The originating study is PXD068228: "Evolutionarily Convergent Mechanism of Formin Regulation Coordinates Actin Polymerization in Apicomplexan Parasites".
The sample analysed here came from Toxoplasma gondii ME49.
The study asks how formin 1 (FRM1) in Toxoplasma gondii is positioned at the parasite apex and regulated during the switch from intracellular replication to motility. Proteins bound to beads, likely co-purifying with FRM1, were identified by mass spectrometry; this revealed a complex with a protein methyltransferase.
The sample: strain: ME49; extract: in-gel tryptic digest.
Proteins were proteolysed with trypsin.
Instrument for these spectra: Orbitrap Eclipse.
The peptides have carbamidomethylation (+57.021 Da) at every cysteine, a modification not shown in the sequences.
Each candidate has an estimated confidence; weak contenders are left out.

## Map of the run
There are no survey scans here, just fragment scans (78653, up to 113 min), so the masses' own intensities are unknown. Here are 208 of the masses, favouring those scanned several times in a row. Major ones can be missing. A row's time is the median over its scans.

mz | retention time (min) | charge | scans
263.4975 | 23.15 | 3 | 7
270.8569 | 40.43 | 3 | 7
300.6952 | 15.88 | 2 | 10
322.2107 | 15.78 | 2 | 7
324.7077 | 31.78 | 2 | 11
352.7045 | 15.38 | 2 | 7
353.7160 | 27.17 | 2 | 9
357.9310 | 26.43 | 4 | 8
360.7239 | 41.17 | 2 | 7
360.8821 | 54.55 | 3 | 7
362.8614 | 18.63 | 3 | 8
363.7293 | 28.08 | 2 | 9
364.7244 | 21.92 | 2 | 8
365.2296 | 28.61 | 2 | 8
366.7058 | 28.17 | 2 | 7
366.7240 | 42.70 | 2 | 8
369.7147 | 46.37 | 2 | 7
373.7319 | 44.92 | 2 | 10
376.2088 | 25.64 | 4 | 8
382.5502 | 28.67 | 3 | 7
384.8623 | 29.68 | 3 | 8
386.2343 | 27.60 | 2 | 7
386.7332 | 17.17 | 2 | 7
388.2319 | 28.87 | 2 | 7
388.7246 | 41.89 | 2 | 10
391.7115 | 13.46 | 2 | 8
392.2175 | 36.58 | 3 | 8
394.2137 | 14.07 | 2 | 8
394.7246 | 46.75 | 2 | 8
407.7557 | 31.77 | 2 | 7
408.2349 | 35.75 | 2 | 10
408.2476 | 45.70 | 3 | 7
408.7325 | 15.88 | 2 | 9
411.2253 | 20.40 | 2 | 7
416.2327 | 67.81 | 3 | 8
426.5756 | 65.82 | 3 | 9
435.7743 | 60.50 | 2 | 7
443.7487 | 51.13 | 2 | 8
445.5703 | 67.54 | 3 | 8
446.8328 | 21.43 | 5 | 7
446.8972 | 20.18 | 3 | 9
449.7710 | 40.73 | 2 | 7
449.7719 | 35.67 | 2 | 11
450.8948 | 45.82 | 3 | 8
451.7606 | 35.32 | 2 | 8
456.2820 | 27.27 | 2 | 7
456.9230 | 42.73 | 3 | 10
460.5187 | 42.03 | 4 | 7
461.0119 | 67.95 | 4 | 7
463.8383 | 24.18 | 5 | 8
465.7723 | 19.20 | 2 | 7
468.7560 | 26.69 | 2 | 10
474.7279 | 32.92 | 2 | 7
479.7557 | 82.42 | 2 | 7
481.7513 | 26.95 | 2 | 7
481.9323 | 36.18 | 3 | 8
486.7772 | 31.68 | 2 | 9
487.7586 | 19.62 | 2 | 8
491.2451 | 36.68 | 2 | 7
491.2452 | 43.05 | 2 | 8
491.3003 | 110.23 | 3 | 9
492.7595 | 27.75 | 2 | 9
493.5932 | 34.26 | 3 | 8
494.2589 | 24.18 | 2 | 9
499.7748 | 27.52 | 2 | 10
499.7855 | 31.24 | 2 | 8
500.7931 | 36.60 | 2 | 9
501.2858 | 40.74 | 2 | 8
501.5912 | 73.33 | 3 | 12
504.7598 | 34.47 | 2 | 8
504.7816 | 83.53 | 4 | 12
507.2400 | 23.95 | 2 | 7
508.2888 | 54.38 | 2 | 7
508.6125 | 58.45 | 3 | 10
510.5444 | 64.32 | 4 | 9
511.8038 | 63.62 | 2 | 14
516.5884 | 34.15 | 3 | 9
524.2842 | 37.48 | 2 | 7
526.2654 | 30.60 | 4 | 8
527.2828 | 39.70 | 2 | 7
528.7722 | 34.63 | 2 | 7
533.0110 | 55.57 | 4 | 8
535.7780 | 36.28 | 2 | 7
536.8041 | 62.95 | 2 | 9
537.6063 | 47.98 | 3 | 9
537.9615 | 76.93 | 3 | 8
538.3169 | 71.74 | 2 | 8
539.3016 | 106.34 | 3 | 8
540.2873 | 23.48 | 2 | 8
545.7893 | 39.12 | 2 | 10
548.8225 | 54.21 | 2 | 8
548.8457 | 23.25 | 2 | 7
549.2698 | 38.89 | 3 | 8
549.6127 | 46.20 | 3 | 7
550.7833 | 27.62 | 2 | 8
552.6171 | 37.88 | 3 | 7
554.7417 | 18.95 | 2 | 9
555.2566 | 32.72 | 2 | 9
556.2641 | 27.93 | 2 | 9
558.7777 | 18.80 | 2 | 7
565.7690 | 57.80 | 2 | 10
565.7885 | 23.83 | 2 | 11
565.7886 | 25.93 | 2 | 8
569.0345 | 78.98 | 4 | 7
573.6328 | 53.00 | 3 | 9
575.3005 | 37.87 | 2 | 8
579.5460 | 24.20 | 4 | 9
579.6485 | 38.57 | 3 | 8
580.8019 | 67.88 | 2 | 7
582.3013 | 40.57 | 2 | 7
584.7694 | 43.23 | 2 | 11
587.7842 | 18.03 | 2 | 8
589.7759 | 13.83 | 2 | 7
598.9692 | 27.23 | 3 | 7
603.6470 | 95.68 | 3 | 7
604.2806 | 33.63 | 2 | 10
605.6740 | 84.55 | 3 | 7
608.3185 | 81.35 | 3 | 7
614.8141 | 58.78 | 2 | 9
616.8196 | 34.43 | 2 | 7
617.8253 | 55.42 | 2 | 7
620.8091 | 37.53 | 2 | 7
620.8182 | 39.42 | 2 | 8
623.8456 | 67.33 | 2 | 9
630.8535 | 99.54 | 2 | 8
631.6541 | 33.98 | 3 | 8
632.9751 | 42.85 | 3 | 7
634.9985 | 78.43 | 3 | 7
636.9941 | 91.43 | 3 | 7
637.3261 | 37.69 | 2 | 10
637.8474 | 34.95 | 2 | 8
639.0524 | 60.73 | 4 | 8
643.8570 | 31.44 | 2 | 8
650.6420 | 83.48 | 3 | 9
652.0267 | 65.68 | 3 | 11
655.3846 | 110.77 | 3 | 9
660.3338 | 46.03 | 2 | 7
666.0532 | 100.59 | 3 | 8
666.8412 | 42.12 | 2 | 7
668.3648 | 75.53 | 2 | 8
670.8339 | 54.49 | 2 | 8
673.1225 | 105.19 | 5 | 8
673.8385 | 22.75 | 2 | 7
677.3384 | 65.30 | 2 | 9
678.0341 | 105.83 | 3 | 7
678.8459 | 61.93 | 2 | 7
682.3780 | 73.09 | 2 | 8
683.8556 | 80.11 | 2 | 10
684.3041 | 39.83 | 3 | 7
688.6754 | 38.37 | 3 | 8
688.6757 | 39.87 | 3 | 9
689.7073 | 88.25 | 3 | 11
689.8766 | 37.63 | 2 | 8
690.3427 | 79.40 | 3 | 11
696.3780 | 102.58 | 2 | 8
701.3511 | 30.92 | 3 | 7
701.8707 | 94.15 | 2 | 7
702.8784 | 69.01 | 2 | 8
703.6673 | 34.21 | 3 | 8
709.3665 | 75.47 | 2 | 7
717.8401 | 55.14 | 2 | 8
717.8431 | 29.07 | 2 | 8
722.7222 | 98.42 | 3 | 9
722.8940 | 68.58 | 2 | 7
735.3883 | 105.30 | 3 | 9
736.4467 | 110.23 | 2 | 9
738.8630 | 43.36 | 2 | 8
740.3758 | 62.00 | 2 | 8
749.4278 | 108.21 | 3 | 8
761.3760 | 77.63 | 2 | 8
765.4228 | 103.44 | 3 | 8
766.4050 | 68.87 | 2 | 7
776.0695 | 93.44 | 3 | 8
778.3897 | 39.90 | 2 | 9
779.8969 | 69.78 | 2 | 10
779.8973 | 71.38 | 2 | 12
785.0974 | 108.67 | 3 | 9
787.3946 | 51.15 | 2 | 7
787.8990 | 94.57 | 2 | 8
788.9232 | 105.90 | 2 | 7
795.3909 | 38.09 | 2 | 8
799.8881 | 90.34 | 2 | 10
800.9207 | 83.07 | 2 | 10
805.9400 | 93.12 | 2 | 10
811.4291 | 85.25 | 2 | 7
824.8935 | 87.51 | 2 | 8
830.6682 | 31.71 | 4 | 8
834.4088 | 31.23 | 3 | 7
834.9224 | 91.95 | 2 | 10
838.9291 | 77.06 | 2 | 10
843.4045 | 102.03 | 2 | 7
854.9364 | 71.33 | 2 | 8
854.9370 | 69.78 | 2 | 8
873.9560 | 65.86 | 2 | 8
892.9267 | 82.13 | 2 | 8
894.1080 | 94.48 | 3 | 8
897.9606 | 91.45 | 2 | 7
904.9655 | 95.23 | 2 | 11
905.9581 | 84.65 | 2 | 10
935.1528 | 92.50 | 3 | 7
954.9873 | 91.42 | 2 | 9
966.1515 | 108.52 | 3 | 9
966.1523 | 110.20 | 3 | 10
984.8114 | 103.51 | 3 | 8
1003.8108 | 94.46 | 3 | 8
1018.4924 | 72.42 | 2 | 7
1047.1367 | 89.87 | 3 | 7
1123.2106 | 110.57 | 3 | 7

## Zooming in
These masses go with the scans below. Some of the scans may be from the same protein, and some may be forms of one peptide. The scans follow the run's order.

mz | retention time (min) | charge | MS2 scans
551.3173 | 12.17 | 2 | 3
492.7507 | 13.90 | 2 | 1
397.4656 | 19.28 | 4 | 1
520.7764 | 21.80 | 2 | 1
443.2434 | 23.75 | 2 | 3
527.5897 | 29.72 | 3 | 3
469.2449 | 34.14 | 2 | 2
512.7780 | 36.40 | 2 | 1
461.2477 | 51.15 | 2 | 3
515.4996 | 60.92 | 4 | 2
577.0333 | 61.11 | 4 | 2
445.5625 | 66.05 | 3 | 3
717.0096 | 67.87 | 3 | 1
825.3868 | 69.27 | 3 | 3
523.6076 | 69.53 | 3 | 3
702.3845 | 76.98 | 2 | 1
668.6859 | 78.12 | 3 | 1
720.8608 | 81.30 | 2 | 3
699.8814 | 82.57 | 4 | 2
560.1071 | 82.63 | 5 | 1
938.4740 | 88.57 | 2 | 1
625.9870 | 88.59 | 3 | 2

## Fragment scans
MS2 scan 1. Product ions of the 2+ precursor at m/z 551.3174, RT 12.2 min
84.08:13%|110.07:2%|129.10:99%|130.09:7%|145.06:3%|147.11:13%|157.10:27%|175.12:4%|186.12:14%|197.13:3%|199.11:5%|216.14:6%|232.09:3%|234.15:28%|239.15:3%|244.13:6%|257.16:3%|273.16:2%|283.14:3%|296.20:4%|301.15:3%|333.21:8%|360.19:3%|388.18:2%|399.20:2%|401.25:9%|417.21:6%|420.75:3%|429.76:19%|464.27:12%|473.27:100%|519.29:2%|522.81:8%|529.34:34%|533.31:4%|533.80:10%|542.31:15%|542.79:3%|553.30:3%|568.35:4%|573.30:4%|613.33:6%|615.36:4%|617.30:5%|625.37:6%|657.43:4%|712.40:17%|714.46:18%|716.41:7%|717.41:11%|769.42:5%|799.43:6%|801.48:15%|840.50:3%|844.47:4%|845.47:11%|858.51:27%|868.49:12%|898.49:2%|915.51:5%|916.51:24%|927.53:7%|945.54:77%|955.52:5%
Plausible peptides: {"GVSGSGKPVVSK": 0.99}
Source protein: Endonuclease IV APN (TGME49_288680, S8EZS4)
Labelled peaks:
y1	147.11
y2	234.15
y3	333.21
y5	529.34
y6	657.43
y7	714.46
y8	801.48
y8++	401.25
y9	858.51
y9++	429.76
y10	945.54
y10++	473.27
y11++	522.81
b2	157.10
b3	244.13
b4	301.15
b5	388.18
b7	573.30
b9	769.42
b10	868.49
b11	955.52
y1-NH3	130.09
y9-H2O	840.50
y9-H2O++	420.75
y10-H2O	927.53
y10-H2O++	464.27
b4-H2O	283.14
a2	129.10
a3	216.14
a4	273.16
a5	360.19
precursor-H2O++	542.31
int. SG	145.06
int. GK	186.12
int. PV	197.13
int. SGS	232.09
int. PVV	296.20
K-NH3 immonium	84.08

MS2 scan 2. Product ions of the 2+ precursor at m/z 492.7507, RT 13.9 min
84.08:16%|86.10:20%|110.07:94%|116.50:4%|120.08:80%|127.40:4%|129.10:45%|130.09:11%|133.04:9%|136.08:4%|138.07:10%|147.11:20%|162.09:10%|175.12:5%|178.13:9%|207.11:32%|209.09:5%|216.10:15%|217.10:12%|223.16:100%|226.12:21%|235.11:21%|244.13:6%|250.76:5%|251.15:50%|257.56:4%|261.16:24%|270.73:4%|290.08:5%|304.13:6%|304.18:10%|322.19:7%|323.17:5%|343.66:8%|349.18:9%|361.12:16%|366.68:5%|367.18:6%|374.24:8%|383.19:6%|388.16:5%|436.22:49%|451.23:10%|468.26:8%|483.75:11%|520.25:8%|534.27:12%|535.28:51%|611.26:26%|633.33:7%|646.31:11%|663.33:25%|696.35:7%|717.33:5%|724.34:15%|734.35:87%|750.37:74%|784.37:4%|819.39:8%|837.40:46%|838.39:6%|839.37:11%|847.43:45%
Plausible peptides: {"HIAECLNK": 0.99}
Source protein: Endonuclease IV APN (TGME49_288680, S8EZS4)
Labelled peaks:
y1	147.11
y2	261.16
y3	374.24
y4	534.27
y6	734.35
y7	847.43
b2	251.15
b3	322.19
b4	451.23
b4++	226.12
b5	611.26
b6	724.34
b7	838.39
y1-H2O	129.10
y1-NH3	130.09
y2-NH3	244.13
y6-NH3	717.33
b3-H2O	304.18
a2	223.16
a6	696.35
precursor-H2O++	483.75
int. EC	290.08
int. AEC	361.12
int. CLN	388.16
K-NH3 immonium	84.08
L/I immonium	86.10
H immonium	110.07
C(cam) immonium	133.04
Probable second peptide in the scan: FSSQVSSSR, 2+, precursor 492.74. Ions: y1 175.12, b2 235.11, y3 349.18, y4 436.22, y5 535.28, y7 750.37, y8 837.40

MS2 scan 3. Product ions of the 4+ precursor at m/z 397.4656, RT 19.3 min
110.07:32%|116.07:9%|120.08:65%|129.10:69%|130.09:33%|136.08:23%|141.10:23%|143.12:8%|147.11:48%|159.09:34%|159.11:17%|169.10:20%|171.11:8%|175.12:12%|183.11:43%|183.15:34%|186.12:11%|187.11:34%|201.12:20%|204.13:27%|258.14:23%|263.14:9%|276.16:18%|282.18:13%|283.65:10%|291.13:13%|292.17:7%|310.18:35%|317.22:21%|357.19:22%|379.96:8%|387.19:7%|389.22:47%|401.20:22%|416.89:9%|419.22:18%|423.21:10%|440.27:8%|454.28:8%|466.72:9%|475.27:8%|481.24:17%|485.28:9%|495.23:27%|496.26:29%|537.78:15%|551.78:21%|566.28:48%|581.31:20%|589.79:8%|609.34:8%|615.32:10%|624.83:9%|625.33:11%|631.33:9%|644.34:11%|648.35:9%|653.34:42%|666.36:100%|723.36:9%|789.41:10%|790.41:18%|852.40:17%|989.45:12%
Plausible peptides: {"APLGSGLDRHEHLGK": 0.99}
Source protein: Endonuclease IV APN (TGME49_288680, S8EZS4)
Labelled peaks:
y1	147.11
y2	204.13
y3	317.22
y3++	159.11
y4	454.28
y5++	292.17
y8++	496.26
y10++	581.31
y11++	624.83
y11+++	416.89
y12++	653.34
b2	169.10
b3	282.18
y1-H2O	129.10
y1-NH3	130.09
y2-H2O	186.12
y2-NH3	187.11
y12-H2O++	644.34
a2	141.10
int. LGS	258.14
int. RHE	423.21
H immonium	110.07
y11++ 13C	625.33

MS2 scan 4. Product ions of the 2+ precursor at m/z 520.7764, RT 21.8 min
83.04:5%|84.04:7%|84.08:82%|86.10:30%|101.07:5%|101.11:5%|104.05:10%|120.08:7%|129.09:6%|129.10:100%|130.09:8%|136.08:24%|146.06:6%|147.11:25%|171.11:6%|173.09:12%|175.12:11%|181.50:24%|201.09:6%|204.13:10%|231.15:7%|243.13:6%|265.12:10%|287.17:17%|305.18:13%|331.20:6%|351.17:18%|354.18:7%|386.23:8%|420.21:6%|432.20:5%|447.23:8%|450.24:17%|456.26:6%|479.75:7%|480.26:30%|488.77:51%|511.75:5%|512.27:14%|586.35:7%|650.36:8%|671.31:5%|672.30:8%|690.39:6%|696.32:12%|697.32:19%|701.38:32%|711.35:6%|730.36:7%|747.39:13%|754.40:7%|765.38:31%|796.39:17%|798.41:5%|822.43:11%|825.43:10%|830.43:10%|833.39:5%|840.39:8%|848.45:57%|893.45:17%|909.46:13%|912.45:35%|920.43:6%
Plausible peptides: {"KFDSIVGM(+15.99)K": 0.99}
Source protein: Endonuclease IV APN (TGME49_288680, S8EZS4)
Labelled peaks:
y1	147.11
y3	351.17
y4	450.24
y6	650.36
y7	765.38
y8	912.45
b6	690.39
y1-H2O	129.10
y1-NH3	130.09
y3-CH4SO	287.17
y6-CH4SO	586.35
y7-CH4SO	701.38
y8-CH4SO	848.45
a1	101.11
precursor-NH3++	512.27
K-NH3 immonium	84.08
L/I immonium	86.10
M immonium	104.05
F immonium	120.08

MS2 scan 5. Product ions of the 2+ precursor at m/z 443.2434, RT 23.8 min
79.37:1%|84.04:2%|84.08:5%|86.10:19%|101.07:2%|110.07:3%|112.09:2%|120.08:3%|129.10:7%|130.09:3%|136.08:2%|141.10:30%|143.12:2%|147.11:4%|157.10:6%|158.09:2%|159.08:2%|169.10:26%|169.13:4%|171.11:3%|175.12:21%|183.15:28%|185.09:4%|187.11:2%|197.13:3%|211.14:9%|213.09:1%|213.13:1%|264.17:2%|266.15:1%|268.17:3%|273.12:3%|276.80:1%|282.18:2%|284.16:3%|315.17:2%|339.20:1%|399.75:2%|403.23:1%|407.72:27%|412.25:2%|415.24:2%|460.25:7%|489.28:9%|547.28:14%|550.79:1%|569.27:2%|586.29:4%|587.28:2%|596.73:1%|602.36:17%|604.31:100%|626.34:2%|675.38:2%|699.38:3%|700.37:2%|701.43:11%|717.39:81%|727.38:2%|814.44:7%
Plausible peptides: {"APLGSGLDR": 0.99}
Source protein: Endonuclease IV APN (TGME49_288680, S8EZS4)
Labelled peaks:
y1	175.12
y3	403.23
y4	460.25
y5	547.28
y6	604.31
y7	717.39
y8	814.44
y8++	407.72
b2	169.10
b3	282.18
b4	339.20
y1-NH3	158.09
y2-NH3	273.12
y6-H2O	586.29
y6-NH3	587.28
y7-H2O	699.38
y7-NH3	700.37
b3-H2O	264.17
a2	141.10
int. LG-CO	143.12
int. LG	171.11
int. PL-CO	183.15
int. PL	211.14
int. PLG	268.17
int. LGSG	315.17
L/I immonium	86.10
R-NH3 immonium	112.09

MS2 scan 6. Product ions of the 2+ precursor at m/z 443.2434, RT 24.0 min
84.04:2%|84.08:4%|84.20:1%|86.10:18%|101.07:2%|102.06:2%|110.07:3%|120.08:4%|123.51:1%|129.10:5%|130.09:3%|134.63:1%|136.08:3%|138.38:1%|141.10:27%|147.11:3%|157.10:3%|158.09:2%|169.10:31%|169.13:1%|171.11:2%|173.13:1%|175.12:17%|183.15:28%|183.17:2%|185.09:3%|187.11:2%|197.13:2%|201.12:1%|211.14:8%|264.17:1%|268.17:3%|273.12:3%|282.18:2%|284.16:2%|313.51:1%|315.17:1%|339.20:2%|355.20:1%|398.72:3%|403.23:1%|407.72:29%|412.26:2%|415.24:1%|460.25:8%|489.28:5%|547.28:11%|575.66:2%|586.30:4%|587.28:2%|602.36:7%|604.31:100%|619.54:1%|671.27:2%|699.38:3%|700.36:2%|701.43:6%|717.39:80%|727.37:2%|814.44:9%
The same precursor as scan 5 and at about the same time. Shared peaks include scan 5's y1, y3, y4, y5, y6, y7, y8 and y8++.
Plausible peptides: {"APLGSGLDR": 0.99}
Source protein: Endonuclease IV APN (TGME49_288680, S8EZS4)
Labelled peaks:
y1	175.12
y3	403.23
y4	460.25
y5	547.28
y6	604.31
y7	717.39
y8	814.44
y8++	407.72
b2	169.10
b3	282.18
b4	339.20
y1-NH3	158.09
y2-NH3	273.12
y6-H2O	586.30
y6-NH3	587.28
y7-H2O	699.38
y7-NH3	700.36
y8-H2O++	398.72
b3-H2O	264.17
a2	141.10
int. LG	171.11
int. PL-CO	183.15
int. PL	211.14
int. PLG	268.17
int. LGSG	315.17
int. PLGS	355.20
L/I immonium	86.10

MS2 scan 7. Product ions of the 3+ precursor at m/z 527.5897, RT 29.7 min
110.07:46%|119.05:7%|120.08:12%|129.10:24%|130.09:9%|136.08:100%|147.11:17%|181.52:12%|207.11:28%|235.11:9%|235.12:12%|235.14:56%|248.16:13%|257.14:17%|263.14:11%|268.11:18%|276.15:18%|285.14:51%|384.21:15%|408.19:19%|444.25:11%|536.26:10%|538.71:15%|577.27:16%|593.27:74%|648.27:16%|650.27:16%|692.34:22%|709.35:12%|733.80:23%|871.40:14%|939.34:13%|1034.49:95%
Plausible peptides: {"YVFHPGSTVGQCTK": 0.99}
Source protein: Endonuclease IV APN (TGME49_288680, S8EZS4)
Labelled peaks:
y1	147.11
y2	248.16
y3	408.19
y4	536.26
y5	593.27
y6	692.34
y10	1034.49
y13++	709.35
b2	263.14
y1-H2O	129.10
y1-NH3	130.09
y11-H2O++	577.27
b8-H2O	871.40
a2	235.14
int. HP	235.12
int. FH-CO	257.14
int. FH	285.14
H immonium	110.07
F immonium	120.08
Y immonium	136.08

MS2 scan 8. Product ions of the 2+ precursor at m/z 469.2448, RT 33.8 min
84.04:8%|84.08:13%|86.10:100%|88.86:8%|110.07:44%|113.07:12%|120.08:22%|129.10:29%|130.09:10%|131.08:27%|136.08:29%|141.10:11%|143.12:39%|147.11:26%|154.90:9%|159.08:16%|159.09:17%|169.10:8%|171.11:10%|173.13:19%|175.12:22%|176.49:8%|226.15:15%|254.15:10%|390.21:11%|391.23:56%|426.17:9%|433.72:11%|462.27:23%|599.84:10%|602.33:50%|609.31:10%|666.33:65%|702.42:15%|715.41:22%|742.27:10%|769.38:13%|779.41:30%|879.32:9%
Plausible peptides: {"GTLGM(+15.99)APFK": 0.99}
Source protein: Endonuclease IV APN (TGME49_288680, S8EZS4)
Labelled peaks:
y1	147.11
y3	391.23
y4	462.27
y6	666.33
y7	779.41
y7++	390.21
b2	159.08
y1-H2O	129.10
y1-NH3	130.09
y6-CH4SO	602.33
y7-CH4SO	715.41
b3-H2O	254.15
a2	131.08
int. AP-CO	141.10
int. LG-CO	143.12
int. AP	169.10
int. LG	171.11
K-NH3 immonium	84.08
L/I immonium	86.10
F immonium	120.08

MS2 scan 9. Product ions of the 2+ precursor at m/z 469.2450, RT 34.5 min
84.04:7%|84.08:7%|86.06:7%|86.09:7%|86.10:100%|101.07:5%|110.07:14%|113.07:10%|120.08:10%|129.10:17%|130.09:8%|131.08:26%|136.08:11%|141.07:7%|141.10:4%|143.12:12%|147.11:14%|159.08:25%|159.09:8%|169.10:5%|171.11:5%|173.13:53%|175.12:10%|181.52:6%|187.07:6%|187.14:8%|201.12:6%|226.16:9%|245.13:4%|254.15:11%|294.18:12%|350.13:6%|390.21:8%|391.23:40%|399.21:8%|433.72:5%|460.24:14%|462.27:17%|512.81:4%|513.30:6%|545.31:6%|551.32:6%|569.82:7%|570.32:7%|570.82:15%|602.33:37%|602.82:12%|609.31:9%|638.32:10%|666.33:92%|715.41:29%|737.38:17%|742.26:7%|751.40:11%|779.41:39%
The same precursor as scan 8. Recurring here: scan 8's b2, y1, y3, y4, y6, y7 and y7++.
Plausible peptides: {"GTLGM(+15.99)APFK": 0.99}
Source protein: Endonuclease IV APN (TGME49_288680, S8EZS4)
Labelled peaks:
y1	147.11
y2	294.18
y3	391.23
y4	462.27
y5	609.31
y6	666.33
y7	779.41
y7++	390.21
b2	159.08
y1-H2O	129.10
y1-NH3	130.09
y5-CH4SO	545.31
y6-CH4SO	602.33
y7-CH4SO	715.41
b2-H2O	141.07
b3-H2O	254.15
a2	131.08
precursor-H2O++	460.24
int. AP-CO	141.10
int. LG-CO	143.12
int. AP	169.10
int. LG	171.11
int. PF	245.13
K-NH3 immonium	84.08
L/I immonium	86.10
F immonium	120.08

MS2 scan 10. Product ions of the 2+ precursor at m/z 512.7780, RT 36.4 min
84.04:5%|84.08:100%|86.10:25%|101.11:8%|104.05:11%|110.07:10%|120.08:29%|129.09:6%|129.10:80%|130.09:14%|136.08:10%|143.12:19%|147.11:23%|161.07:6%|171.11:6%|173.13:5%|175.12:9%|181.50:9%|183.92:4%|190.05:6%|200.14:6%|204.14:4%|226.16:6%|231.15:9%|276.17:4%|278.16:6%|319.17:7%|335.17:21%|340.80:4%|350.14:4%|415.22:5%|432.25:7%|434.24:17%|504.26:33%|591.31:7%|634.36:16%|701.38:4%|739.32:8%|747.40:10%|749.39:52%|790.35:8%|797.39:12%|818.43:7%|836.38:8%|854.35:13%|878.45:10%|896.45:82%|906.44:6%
Relative to scan 4, the neutral mass is about 16.00 Da lighter. Shared peaks include that scan's y1. Moved by the same mass: that scan's y3 to 335.17, y4 to 434.24, y6 to 634.36, y7 to 749.39, y8 to 896.45.
Plausible peptides: {"KFDSIVGMK": 0.99}
Source protein: Endonuclease IV APN (TGME49_288680, S8EZS4)
Labelled peaks:
y1	147.11
y2	278.16
y3	335.17
y4	434.24
y6	634.36
y7	749.39
y8	896.45
b2	276.17
b5	591.31
b7	747.40
b8	878.45
y1-H2O	129.10
y1-NH3	130.09
a1	101.11
precursor-NH3++	504.26
int. DSIV	415.22
K-NH3 immonium	84.08
L/I immonium	86.10
M immonium	104.05
F immonium	120.08

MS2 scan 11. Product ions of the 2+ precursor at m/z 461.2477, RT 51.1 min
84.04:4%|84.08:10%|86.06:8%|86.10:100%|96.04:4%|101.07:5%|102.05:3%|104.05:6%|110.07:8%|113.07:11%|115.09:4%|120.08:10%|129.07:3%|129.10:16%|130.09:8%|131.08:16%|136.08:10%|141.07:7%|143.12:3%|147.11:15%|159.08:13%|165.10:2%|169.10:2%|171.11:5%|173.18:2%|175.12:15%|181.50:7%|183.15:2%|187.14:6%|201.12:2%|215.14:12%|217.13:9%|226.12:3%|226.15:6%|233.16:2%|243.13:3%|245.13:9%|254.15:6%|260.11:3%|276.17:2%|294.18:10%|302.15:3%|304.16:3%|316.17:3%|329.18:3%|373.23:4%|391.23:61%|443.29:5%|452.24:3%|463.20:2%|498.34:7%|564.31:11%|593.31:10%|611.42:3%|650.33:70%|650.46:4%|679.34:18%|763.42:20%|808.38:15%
Compared with scan 8, this peptide measures about 15.99 Da lighter. Shared peaks include that scan's b2, y1 and y3. Moved by the same mass: that scan's y6 to 650.33, y7 to 763.42.
Plausible peptides: {"GTLGMAPFK": 0.99}
Source protein: Endonuclease IV APN (TGME49_288680, S8EZS4)
Labelled peaks:
y1	147.11
y2	294.18
y3	391.23
y5	593.31
y6	650.33
y7	763.42
b2	159.08
b4	329.18
y1-H2O	129.10
y1-NH3	130.09
y2-H2O	276.17
y3-H2O	373.23
b2-H2O	141.07
b3-H2O	254.15
a2	131.08
precursor-H2O++	452.24
int. LG-CO	143.12
int. AP	169.10
int. LG	171.11
int. TL-CO	187.14
int. TL	215.14
int. PF-CO	217.13
int. PF	245.13
int. GMA	260.11
int. LGM	302.15
int. APF	316.17
K-NH3 immonium	84.08
L/I immonium	86.10
M immonium	104.05
F immonium	120.08

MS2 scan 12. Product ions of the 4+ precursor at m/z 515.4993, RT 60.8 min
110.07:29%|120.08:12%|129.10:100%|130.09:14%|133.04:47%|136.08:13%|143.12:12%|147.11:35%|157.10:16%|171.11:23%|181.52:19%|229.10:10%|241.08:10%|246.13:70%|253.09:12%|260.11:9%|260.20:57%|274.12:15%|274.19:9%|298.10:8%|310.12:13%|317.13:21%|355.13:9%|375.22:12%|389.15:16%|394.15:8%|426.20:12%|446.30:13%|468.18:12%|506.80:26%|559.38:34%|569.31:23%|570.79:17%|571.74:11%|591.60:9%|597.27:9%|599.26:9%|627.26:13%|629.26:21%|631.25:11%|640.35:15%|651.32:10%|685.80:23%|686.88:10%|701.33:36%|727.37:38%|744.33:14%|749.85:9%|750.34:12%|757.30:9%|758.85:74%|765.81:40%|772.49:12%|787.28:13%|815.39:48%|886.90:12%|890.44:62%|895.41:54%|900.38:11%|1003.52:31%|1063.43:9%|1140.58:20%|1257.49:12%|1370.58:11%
Plausible peptides: {"IGVCLDTCHLYSAGHDIK": 0.99}
Source protein: Endonuclease IV APN (TGME49_288680, S8EZS4)
Labelled peaks:
y1	147.11
y2	260.20
y3	375.22
y5	569.31
y6	640.35
y7	727.37
y8	890.44
y9	1003.52
y10	1140.58
y10++	570.79
y12++	701.33
y13++	758.85
y14++	815.39
y15++	895.41
y15+++	597.27
b2	171.11
y1-H2O	129.10
y1-NH3	130.09
y13-H2O++	749.85
y15-NH3++	886.90
a2	143.12
int. GV	157.10
int. CL-CO	246.13
int. HD	253.09
int. VC	260.11
int. CL	274.12
int. CH	298.10
int. GHD	310.12
int. GVC	317.13
int. CLD	389.15
H immonium	110.07
C(cam) immonium	133.04
Y immonium	136.08
y13-H2O++ 13C	750.34

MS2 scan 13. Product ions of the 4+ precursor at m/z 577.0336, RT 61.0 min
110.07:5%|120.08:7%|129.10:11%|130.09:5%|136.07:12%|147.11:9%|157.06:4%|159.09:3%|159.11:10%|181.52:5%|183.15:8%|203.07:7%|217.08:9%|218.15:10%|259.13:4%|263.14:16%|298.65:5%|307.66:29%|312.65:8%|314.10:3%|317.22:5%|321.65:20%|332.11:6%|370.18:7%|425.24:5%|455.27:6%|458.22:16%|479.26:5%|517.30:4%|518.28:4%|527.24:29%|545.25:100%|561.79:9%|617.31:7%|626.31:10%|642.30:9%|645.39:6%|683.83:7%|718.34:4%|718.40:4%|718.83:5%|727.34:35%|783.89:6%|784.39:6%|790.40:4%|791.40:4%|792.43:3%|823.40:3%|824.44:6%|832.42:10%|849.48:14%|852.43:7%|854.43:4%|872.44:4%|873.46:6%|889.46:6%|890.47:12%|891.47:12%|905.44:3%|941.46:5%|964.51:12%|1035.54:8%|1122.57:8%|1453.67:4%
Plausible peptides: {"RWDSPPISDESADGFKAEVAK": 0.99}
Source protein: Endonuclease IV APN (TGME49_288680, S8EZS4)
Labelled peaks:
y1	147.11
y2	218.15
y3	317.22
y3++	159.11
y5	517.30
y6	645.39
y8	849.48
y8++	425.24
y9	964.51
y10	1035.54
y10++	518.28
y11	1122.57
y11++	561.79
y12++	626.31
y13++	683.83
y14	1453.67
y14++	727.34
y15++	783.89
y16++	832.42
b3	458.22
b4	545.25
b5	642.30
b5++	321.65
b6++	370.18
b7	852.43
y1-H2O	129.10
y1-NH3	130.09
y12-H2O++	617.31
y14-H2O++	718.34
y14-NH3++	718.83
y16-H2O++	823.40
b4-H2O	527.24
b5-H2O++	312.65
a7	824.44
int. DS	203.07
int. ES	217.08
int. SDE-H2O	314.10
int. SDE	332.11
F immonium	120.08
W immonium	159.09
y15++ 13C	784.39

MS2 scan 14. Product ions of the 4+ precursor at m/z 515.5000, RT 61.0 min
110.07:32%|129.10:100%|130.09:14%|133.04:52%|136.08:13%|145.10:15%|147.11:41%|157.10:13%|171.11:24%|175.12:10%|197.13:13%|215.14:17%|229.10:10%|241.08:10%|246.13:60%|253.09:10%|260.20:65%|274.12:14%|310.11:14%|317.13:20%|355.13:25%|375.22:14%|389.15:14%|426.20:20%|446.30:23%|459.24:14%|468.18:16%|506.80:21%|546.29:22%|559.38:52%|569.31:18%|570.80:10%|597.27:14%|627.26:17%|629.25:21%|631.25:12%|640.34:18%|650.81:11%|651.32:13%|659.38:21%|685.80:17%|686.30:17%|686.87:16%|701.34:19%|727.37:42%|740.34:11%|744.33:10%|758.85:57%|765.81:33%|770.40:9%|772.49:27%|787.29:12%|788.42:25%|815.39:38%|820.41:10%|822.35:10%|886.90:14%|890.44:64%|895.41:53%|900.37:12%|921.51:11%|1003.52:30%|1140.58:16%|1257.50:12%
The same precursor as scan 12 and at about the same time. Shared peaks include that scan's y9, y10, y10++, y12++, y13++, y14++, y15++ and y15+++.
Plausible peptides: {"IGVCLDTCHLYSAGHDIK": 0.99}
Source protein: Endonuclease IV APN (TGME49_288680, S8EZS4)
Labelled peaks:
y1	147.11
y2	260.20
y3	375.22
y5	569.31
y6	640.34
y7	727.37
y8	890.44
y9	1003.52
y10	1140.58
y10++	570.80
y11++	650.81
y12++	701.34
y13++	758.85
y14++	815.39
y15++	895.41
y15+++	597.27
b2	171.11
y1-H2O	129.10
y1-NH3	130.09
y15-NH3++	886.90
int. GV	157.10
int. CL-CO	246.13
int. HD	253.09
int. CL	274.12
int. GHD	310.11
int. GVC	317.13
int. CLD	389.15
H immonium	110.07
C(cam) immonium	133.04
Y immonium	136.08

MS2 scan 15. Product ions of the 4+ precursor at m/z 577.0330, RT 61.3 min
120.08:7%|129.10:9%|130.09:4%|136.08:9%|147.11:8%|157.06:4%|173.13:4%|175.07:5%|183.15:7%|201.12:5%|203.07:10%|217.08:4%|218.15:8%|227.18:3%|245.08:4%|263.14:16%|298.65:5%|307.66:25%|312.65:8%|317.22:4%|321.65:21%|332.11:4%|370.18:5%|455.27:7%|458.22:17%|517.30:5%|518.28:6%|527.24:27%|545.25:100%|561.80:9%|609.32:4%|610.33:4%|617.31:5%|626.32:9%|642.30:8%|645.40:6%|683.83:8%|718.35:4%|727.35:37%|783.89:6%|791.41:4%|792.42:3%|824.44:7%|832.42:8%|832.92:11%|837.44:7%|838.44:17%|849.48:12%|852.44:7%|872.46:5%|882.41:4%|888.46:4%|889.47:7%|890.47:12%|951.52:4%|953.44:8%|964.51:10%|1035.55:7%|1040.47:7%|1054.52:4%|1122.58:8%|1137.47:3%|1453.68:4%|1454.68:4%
The same precursor as scan 13 and at about the same time. Shared peaks include scan 13's y11, y11++, y12++, y13++, y14, y14++, y15++ and y16++.
Plausible peptides: {"RWDSPPISDESADGFKAEVAK": 0.99}
Source protein: Endonuclease IV APN (TGME49_288680, S8EZS4)
Labelled peaks:
y1	147.11
y2	218.15
y3	317.22
y5	517.30
y6	645.40
y8	849.48
y9	964.51
y10	1035.55
y10++	518.28
y11	1122.58
y11++	561.80
y12++	626.32
y13++	683.83
y14	1453.68
y14++	727.35
y15++	783.89
y16++	832.42
b3	458.22
b4	545.25
b5	642.30
b5++	321.65
b6++	370.18
b7	852.44
y1-H2O	129.10
y1-NH3	130.09
y2-NH3	201.12
y12-H2O++	617.31
b4-H2O	527.24
b5-H2O++	312.65
a7	824.44
int. DS-CO	175.07
int. DS	203.07
int. ES	217.08
int. DE	245.08
int. SDE	332.11
F immonium	120.08
y16++ 13C	832.92
y14 13C	1454.68

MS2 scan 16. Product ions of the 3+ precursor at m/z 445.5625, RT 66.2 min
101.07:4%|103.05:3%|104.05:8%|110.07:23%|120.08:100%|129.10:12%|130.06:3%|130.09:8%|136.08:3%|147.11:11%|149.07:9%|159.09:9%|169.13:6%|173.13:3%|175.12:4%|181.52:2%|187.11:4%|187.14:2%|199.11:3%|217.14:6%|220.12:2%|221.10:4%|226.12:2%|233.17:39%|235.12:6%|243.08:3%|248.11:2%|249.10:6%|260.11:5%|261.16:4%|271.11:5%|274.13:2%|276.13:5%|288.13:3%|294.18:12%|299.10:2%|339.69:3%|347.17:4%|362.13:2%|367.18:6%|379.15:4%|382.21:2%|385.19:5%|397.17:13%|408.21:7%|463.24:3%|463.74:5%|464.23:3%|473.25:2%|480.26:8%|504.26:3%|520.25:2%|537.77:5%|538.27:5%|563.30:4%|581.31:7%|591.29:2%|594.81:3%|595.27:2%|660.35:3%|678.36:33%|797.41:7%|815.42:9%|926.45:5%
Plausible peptides: {"FIMQHPTWFK": 0.99}
Source protein: Endonuclease IV APN (TGME49_288680, S8EZS4)
Labelled peaks:
y1	147.11
y2	294.18
y3	480.26
y4	581.31
y5	678.36
y5++	339.69
y6	815.42
y6++	408.21
y8++	537.77
b2	261.16
y1-H2O	129.10
y1-NH3	130.09
y3-NH3	463.24
y4-H2O	563.30
y5-H2O	660.35
y6-H2O	797.41
y7-NH3	926.45
a2	233.17
int. PT	199.11
int. HP	235.12
int. MQ	260.11
int. TW	288.13
int. PTW-H2O	367.18
int. PTW	385.19
int. MQH	397.17
Q immonium	101.07
M immonium	104.05
H immonium	110.07
F immonium	120.08
W immonium	159.09
y8++ 13C	538.27

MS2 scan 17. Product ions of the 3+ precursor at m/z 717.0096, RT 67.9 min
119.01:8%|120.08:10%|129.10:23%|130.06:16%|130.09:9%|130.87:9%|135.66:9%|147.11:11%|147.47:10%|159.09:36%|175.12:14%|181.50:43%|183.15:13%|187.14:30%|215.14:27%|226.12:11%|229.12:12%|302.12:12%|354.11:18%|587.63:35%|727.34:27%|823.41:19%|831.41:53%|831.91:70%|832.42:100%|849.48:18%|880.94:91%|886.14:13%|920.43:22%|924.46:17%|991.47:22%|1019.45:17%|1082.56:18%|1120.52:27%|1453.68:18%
Relative to scan 15, this peptide measures about 156.10 Da lighter. Recurring here: scan 15's y1, y8, y14, y14++ and y16++. Shifted by that mass: that scan's b3 to 302.12 (b2 here).
Plausible peptides: {"WDSPPISDESADGFKAEVAK": 0.90}
Source protein: Endonuclease IV APN (TGME49_288680, S8EZS4)
Labelled peaks:
y1	147.11
y8	849.48
y14	1453.68
y14++	727.34
y16++	832.42
y17++	880.94
y17+++	587.63
y18++	924.46
b2	302.12
y1-H2O	129.10
y1-NH3	130.09
y16-H2O++	823.41
F immonium	120.08
W immonium	159.09

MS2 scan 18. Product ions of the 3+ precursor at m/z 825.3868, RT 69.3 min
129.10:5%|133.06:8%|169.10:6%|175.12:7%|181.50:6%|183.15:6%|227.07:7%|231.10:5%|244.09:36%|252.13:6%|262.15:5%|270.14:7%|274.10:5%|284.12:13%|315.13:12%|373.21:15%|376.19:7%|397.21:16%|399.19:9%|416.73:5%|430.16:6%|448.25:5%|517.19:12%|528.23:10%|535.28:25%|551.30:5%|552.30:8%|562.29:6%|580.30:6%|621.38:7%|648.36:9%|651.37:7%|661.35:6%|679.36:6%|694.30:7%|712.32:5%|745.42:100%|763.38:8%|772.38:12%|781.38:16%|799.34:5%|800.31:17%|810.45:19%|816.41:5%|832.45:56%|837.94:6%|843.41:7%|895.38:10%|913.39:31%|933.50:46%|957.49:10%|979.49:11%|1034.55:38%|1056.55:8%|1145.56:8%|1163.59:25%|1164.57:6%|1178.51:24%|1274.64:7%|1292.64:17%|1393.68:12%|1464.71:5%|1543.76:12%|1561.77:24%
Plausible peptides: {"DQADSPGELPATEETTSPISSVSR": 0.99}
Source protein: Endonuclease IV APN (TGME49_288680, S8EZS4)
Labelled peaks:
y1	175.12
y2	262.15
y4	448.25
y5	535.28
y6	648.36
y7	745.42
y7++	373.21
y8	832.45
y8++	416.73
y9	933.50
y10	1034.55
y11	1163.59
y12	1292.64
y13	1393.68
y14	1464.71
y15	1561.77
y15++	781.38
y16++	837.94
y19++	979.49
b2	244.09
b3	315.13
b4	430.16
b5	517.19
b8	800.31
b9	913.39
y15-H2O	1543.76
y15-H2O++	772.38
b2-NH3	227.07
b9-H2O	895.38
int. PA	169.10
int. TE	231.10
int. PAT-H2O	252.13
int. PAT	270.14
int. ADS	274.10
int. PGE	284.12
int. PGEL	397.21
int. PATE	399.19
int. PATEE	528.23

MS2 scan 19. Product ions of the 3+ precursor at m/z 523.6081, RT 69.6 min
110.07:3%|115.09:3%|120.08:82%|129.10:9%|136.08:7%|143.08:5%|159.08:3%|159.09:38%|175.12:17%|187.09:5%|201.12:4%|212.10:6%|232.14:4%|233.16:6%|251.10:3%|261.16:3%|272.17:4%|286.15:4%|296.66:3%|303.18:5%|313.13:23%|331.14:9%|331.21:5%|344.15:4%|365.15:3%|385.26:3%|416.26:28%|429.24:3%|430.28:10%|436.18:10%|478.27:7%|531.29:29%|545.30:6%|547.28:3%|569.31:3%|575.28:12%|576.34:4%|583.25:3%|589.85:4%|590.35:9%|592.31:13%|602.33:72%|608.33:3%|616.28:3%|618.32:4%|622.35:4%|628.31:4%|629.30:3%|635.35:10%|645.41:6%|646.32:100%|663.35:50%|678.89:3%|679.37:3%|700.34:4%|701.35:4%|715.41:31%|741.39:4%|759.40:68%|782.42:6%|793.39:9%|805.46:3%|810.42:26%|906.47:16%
Plausible peptides: {"KVSYNAFLDDLQR": 0.99}
Source protein: Endonuclease IV APN (TGME49_288680, S8EZS4)
Labelled peaks:
y1	175.12
y2	303.18
y3	416.26
y4	531.29
y5	646.32
y6	759.40
y7	906.47
b4	478.27
b5	592.31
b5++	296.66
b6	663.35
b7	810.42
y2-NH3	286.15
y5-H2O	628.31
y5-NH3	629.30
y6-H2O	741.39
b5-NH3	575.28
b7-NH3	793.39
a6	635.35
a7	782.42
int. FL-CO	233.16
int. SY	251.10
int. FL	261.16
int. LDD	344.15
int. SYN	365.15
int. SYNA	436.18
F immonium	120.08
Y immonium	136.08

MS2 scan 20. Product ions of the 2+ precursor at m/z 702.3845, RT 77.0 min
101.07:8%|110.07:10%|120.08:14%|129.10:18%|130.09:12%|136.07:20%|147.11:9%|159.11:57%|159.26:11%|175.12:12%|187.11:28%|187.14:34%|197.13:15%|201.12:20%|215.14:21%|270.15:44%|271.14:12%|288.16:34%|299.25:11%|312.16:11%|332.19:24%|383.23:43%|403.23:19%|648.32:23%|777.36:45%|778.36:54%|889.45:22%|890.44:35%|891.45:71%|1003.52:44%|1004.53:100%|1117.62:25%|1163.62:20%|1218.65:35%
Plausible peptides: {"SVTILLENMAGQK": 0.99}
Source protein: Endonuclease IV APN (TGME49_288680, S8EZS4)
Labelled peaks:
y1	147.11
y3	332.19
y4	403.23
y6	648.32
y7	777.36
y8	890.44
y9	1003.52
b2	187.11
b3	288.16
y1-H2O	129.10
y1-NH3	130.09
b3-H2O	270.15
b4-H2O	383.23
a2	159.11
int. TI-CO	187.14
int. TI-H2O	197.13
int. VT	201.12
int. TI	215.14
Q immonium	101.07

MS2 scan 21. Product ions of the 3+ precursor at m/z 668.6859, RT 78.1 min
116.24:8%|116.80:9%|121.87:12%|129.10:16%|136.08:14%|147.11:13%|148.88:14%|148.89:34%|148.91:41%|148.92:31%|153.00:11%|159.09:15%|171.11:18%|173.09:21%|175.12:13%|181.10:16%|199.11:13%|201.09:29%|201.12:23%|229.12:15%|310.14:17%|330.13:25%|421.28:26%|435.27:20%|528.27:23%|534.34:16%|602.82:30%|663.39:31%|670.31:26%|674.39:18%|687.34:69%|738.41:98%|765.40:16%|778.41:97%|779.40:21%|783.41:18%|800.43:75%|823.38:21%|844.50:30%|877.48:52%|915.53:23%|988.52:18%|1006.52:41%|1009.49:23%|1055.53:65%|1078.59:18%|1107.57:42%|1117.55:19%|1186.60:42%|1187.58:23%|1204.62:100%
Plausible peptides: {"KQSTAGNLPTEVDEVFLR": 0.99}
Source protein: Endonuclease IV APN (TGME49_288680, S8EZS4)
Labelled peaks:
y1	175.12
y3	435.27
y4	534.34
y5	663.39
y6	778.41
y7	877.48
y8	1006.52
y9	1107.57
y10	1204.62
y10++	602.82
b7	687.34
b8	800.43
y8-H2O	988.52
y10-H2O	1186.60
b7-NH3	670.31
int. PT-CO	171.11
int. TA	173.09
int. PT-H2O	181.10
int. PT	199.11
int. EV-CO	201.12
int. EV	229.12

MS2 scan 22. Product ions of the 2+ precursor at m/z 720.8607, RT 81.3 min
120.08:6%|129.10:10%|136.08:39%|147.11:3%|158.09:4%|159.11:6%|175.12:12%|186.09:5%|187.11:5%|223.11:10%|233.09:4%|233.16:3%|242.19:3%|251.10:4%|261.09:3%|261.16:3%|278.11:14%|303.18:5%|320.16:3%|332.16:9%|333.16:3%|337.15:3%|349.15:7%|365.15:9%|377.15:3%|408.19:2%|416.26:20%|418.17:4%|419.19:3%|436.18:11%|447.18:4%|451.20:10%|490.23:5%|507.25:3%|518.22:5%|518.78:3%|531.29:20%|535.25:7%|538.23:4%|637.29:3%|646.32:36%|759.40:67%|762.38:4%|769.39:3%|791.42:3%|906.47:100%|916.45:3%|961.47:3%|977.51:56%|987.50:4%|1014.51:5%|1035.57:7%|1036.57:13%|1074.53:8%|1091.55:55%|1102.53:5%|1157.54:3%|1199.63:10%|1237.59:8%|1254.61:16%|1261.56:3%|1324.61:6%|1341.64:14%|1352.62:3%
Against scan 19, the neutral mass is about 128.10 Da lighter. Recurring here: scan 19's y1, y2, y3, y4, y5, y6 and y7. Moved by the same mass: that scan's b6 to 535.25 (b5 here).
Plausible peptides: {"VSYNAFLDDLQR": 0.99}
Source protein: Endonuclease IV APN (TGME49_288680, S8EZS4)
Labelled peaks:
y1	175.12
y2	303.18
y3	416.26
y4	531.29
y5	646.32
y6	759.40
y7	906.47
y8	977.51
y9	1091.55
y10	1254.61
y11	1341.64
b2	187.11
b5	535.25
y1-NH3	158.09
y10-NH3	1237.59
y11-NH3	1324.61
b3-H2O	332.16
b4-NH3	447.18
b5-NH3	518.22
a2	159.11
int. NA	186.09
int. SY-CO	223.11
int. SY-H2O	233.09
int. FL-CO	233.16
int. SY	251.10
int. FL	261.16
int. YN	278.11
int. NAF	333.16
int. YNA	349.15
int. SYN	365.15
int. SYNA	436.18
F immonium	120.08
Y immonium	136.08

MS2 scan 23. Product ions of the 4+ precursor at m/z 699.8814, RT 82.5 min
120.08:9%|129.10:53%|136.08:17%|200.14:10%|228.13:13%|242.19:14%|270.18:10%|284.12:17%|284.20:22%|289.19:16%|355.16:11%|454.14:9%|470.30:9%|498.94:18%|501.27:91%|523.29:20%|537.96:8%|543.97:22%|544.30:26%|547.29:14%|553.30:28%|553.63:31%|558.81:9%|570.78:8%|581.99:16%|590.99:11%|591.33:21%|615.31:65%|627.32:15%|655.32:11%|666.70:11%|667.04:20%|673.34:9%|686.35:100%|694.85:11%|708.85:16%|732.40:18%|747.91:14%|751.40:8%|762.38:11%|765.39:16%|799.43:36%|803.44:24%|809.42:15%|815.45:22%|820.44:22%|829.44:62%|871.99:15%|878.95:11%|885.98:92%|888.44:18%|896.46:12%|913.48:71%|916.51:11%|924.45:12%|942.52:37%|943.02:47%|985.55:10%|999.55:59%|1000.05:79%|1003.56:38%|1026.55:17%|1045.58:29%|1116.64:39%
Plausible peptides: {"LKLDGPEHILPHGSYLINLANPDAAK": 0.99}
Source protein: Endonuclease IV APN (TGME49_288680, S8EZS4)
Labelled peaks:
y3	289.19
y5	501.27
y6	615.31
y7	686.35
y8	799.43
y9	913.48
y10	1026.55
b2	242.19
b4	470.30
b9	1003.56
b10	1116.64
b14++	747.91
b14+++	498.94
b15++	829.44
b15+++	553.30
b16++	885.98
b16+++	590.99
b17++	942.52
b18++	999.55
b18+++	666.70
y1-H2O	129.10
y2-H2O	200.14
b9-H2O	985.55
b15-H2O++	820.44
int. IN	228.13
int. GPE	284.12
int. PDAA	355.16
int. PHGSYL	655.32
Y immonium	136.08
b15+++ 13C	553.63
b18+++ 13C	667.04
b17++ 13C	943.02
b18++ 13C	1000.05

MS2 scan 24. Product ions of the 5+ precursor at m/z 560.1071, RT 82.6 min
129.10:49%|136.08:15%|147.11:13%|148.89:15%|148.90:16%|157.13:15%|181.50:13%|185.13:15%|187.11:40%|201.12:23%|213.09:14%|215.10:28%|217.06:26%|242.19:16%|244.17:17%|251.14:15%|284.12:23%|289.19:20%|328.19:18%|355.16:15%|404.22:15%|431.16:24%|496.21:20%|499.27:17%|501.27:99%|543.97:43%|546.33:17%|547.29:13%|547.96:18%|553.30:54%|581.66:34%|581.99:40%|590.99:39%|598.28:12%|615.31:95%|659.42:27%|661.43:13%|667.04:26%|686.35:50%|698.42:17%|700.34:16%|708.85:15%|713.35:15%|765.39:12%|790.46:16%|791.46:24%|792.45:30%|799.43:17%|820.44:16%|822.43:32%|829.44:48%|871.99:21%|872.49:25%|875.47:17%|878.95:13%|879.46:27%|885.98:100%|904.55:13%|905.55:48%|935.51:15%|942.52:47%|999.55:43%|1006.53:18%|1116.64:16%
The same neutral mass as scan 23, at another charge and at about the same time. Shared peaks include that scan's b16+++, b17++, b18++, y3, y5, y6, y7 and y8.
Plausible peptides: {"LKLDGPEHILPHGSYLINLANPDAAK": 0.90}
Source protein: Endonuclease IV APN (TGME49_288680, S8EZS4)
Labelled peaks:
y1	147.11
y3	289.19
y4	404.22
y5	501.27
y5++	251.14
y6	615.31
y7	686.35
y8	799.43
b2	242.19
b10	1116.64
b15++	829.44
b15+++	553.30
b16++	885.98
b16+++	590.99
b17++	942.52
b18++	999.55
y1-H2O	129.10
y2-NH3	201.12
y6-NH3	598.28
b15-H2O++	820.44
int. LA-CO	157.13
int. LA	185.13
int. PD	213.09
int. GPE	284.12
int. PDAA	355.16
Y immonium	136.08

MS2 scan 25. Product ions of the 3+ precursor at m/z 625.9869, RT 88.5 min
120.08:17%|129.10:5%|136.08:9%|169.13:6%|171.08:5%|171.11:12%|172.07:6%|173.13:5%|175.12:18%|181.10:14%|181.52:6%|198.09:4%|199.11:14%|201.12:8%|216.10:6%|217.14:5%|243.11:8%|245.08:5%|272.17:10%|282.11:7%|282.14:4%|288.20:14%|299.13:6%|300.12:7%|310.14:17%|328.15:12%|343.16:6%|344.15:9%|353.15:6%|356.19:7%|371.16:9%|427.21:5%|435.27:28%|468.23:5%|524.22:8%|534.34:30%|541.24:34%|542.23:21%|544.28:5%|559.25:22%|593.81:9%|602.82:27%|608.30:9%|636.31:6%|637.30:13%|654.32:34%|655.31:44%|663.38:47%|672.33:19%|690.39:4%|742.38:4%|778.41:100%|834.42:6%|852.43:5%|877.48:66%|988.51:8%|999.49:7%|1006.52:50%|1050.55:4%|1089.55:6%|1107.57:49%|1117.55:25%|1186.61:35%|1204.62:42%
Relative to scan 21, the neutral mass is about 128.10 Da lighter. Recurring here: scan 21's y4, y5, y6, y7, y8, y9, y10 and y10++. Moved by the same mass: that scan's b7 to 559.25 (b6 here), b8 to 672.33 (b7 here).
Plausible peptides: {"QSTAGNLPTEVDEVFLR": 0.99}
Source protein: Endonuclease IV APN (TGME49_288680, S8EZS4)
Labelled peaks:
y1	175.12
y2	288.20
y3	435.27
y4	534.34
y5	663.38
y6	778.41
y7	877.48
y8	1006.52
y9	1107.57
y10	1204.62
y10++	602.82
b2	216.10
b6	559.25
b7	672.33
y8-H2O	988.51
y9-H2O	1089.55
y10-H2O	1186.61
y10-H2O++	593.81
b2-H2O	198.09
b3-H2O	299.13
b3-NH3	300.12
b4-NH3	371.16
b6-H2O	541.24
b7-H2O	654.32
b7-NH3	655.31
int. PT-CO	171.11
int. GN	172.07
int. PT-H2O	181.10
int. PT	199.11
int. AGN	243.11
int. DE	245.08
int. PTE-H2O	310.14
int. PTE	328.15
int. AGNL	356.19
F immonium	120.08

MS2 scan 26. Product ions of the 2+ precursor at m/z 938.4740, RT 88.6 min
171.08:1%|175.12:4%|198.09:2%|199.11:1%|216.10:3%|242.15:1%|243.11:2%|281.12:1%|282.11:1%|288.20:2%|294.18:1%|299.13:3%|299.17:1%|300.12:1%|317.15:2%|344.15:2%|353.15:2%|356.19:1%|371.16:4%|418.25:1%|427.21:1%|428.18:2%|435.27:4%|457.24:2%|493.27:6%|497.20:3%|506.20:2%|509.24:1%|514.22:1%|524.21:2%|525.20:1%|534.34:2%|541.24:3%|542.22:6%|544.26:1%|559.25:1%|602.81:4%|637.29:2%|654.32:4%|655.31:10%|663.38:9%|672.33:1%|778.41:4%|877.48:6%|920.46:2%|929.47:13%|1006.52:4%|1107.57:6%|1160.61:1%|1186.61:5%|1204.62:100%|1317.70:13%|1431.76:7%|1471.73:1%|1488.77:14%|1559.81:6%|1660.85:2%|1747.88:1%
The same neutral mass as scan 25, at another charge and at about the same time. The peaks in common include scan 25's y4, y5, y6, y7, y8, y9, y10 and y10++.
Plausible peptides: {"QSTAGNLPTEVDEVFLR": 0.99}
Source protein: Endonuclease IV APN (TGME49_288680, S8EZS4)
Labelled peaks:
y1	175.12
y2	288.20
y3	435.27
y4	534.34
y5	663.38
y6	778.41
y7	877.48
y8	1006.52
y9	1107.57
y10	1204.62
y10++	602.81
y11	1317.70
y12	1431.76
y13	1488.77
y14	1559.81
y15	1660.85
y16	1747.88
b2	216.10
b3	317.15
b6	559.25
b7	672.33
y3-NH3	418.25
y10-H2O	1186.61
b2-H2O	198.09
b3-H2O	299.13
b3-NH3	300.12
b4-NH3	371.16
b5-NH3	428.18
b6-H2O	541.24
b6-NH3	542.22
b7-H2O	654.32
b7-NH3	655.31
precursor-H2O++	929.47
int. PT	199.11
int. AGN	243.11
int. TAGN	344.15
int. AGNL	356.19

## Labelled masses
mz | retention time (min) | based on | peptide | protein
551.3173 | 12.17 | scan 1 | GVSGSGKPVVSK | Endonuclease IV APN (S8EZS4)
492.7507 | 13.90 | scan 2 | HIAECLNK | Endonuclease IV APN (S8EZS4)
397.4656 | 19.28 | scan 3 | APLGSGLDRHEHLGK | Endonuclease IV APN (S8EZS4)
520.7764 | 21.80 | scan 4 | KFDSIVGM(+15.99)K | Endonuclease IV APN (S8EZS4)
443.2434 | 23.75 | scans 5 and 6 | APLGSGLDR | Endonuclease IV APN (S8EZS4)
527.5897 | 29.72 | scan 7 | YVFHPGSTVGQCTK | Endonuclease IV APN (S8EZS4)
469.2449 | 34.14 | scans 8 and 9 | GTLGM(+15.99)APFK | Endonuclease IV APN (S8EZS4)
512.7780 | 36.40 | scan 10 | KFDSIVGMK | Endonuclease IV APN (S8EZS4)
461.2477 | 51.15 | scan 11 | GTLGMAPFK | Endonuclease IV APN (S8EZS4)
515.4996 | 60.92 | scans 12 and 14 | IGVCLDTCHLYSAGHDIK | Endonuclease IV APN (S8EZS4)
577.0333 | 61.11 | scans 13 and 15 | RWDSPPISDESADGFKAEVAK | Endonuclease IV APN (S8EZS4)
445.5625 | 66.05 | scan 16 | FIMQHPTWFK | Endonuclease IV APN (S8EZS4)
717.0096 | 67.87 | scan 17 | WDSPPISDESADGFKAEVAK | Endonuclease IV APN (S8EZS4)
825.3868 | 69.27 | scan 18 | DQADSPGELPATEETTSPISSVSR | Endonuclease IV APN (S8EZS4)
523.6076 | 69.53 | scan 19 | KVSYNAFLDDLQR | Endonuclease IV APN (S8EZS4)
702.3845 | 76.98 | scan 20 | SVTILLENMAGQK | Endonuclease IV APN (S8EZS4)
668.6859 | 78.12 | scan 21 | KQSTAGNLPTEVDEVFLR | Endonuclease IV APN (S8EZS4)
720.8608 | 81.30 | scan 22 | VSYNAFLDDLQR | Endonuclease IV APN (S8EZS4)
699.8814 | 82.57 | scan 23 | LKLDGPEHILPHGSYLINLANPDAAK | Endonuclease IV APN (S8EZS4)
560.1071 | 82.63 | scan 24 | LKLDGPEHILPHGSYLINLANPDAAK | Endonuclease IV APN (S8EZS4)
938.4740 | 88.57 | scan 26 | QSTAGNLPTEVDEVFLR | Endonuclease IV APN (S8EZS4)
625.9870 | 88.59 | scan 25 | QSTAGNLPTEVDEVFLR | Endonuclease IV APN (S8EZS4)

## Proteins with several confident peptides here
- Scans 1, 2, 3, 4, 5, 6, 7, 8, 9, 10, 11, 12, 13, 14, 15, 16, 17, 18, 19, 20, 21, 22, 23, 24, 25 and 26: 18 peptides of Endonuclease IV APN (TGME49_288680, S8EZS4). These scans cover residues 227-262, 354-371, 417-463, 465-477, 486-499, 505-512, 519-531, 554-571, 582-590 and 602-635 of its 667 residues.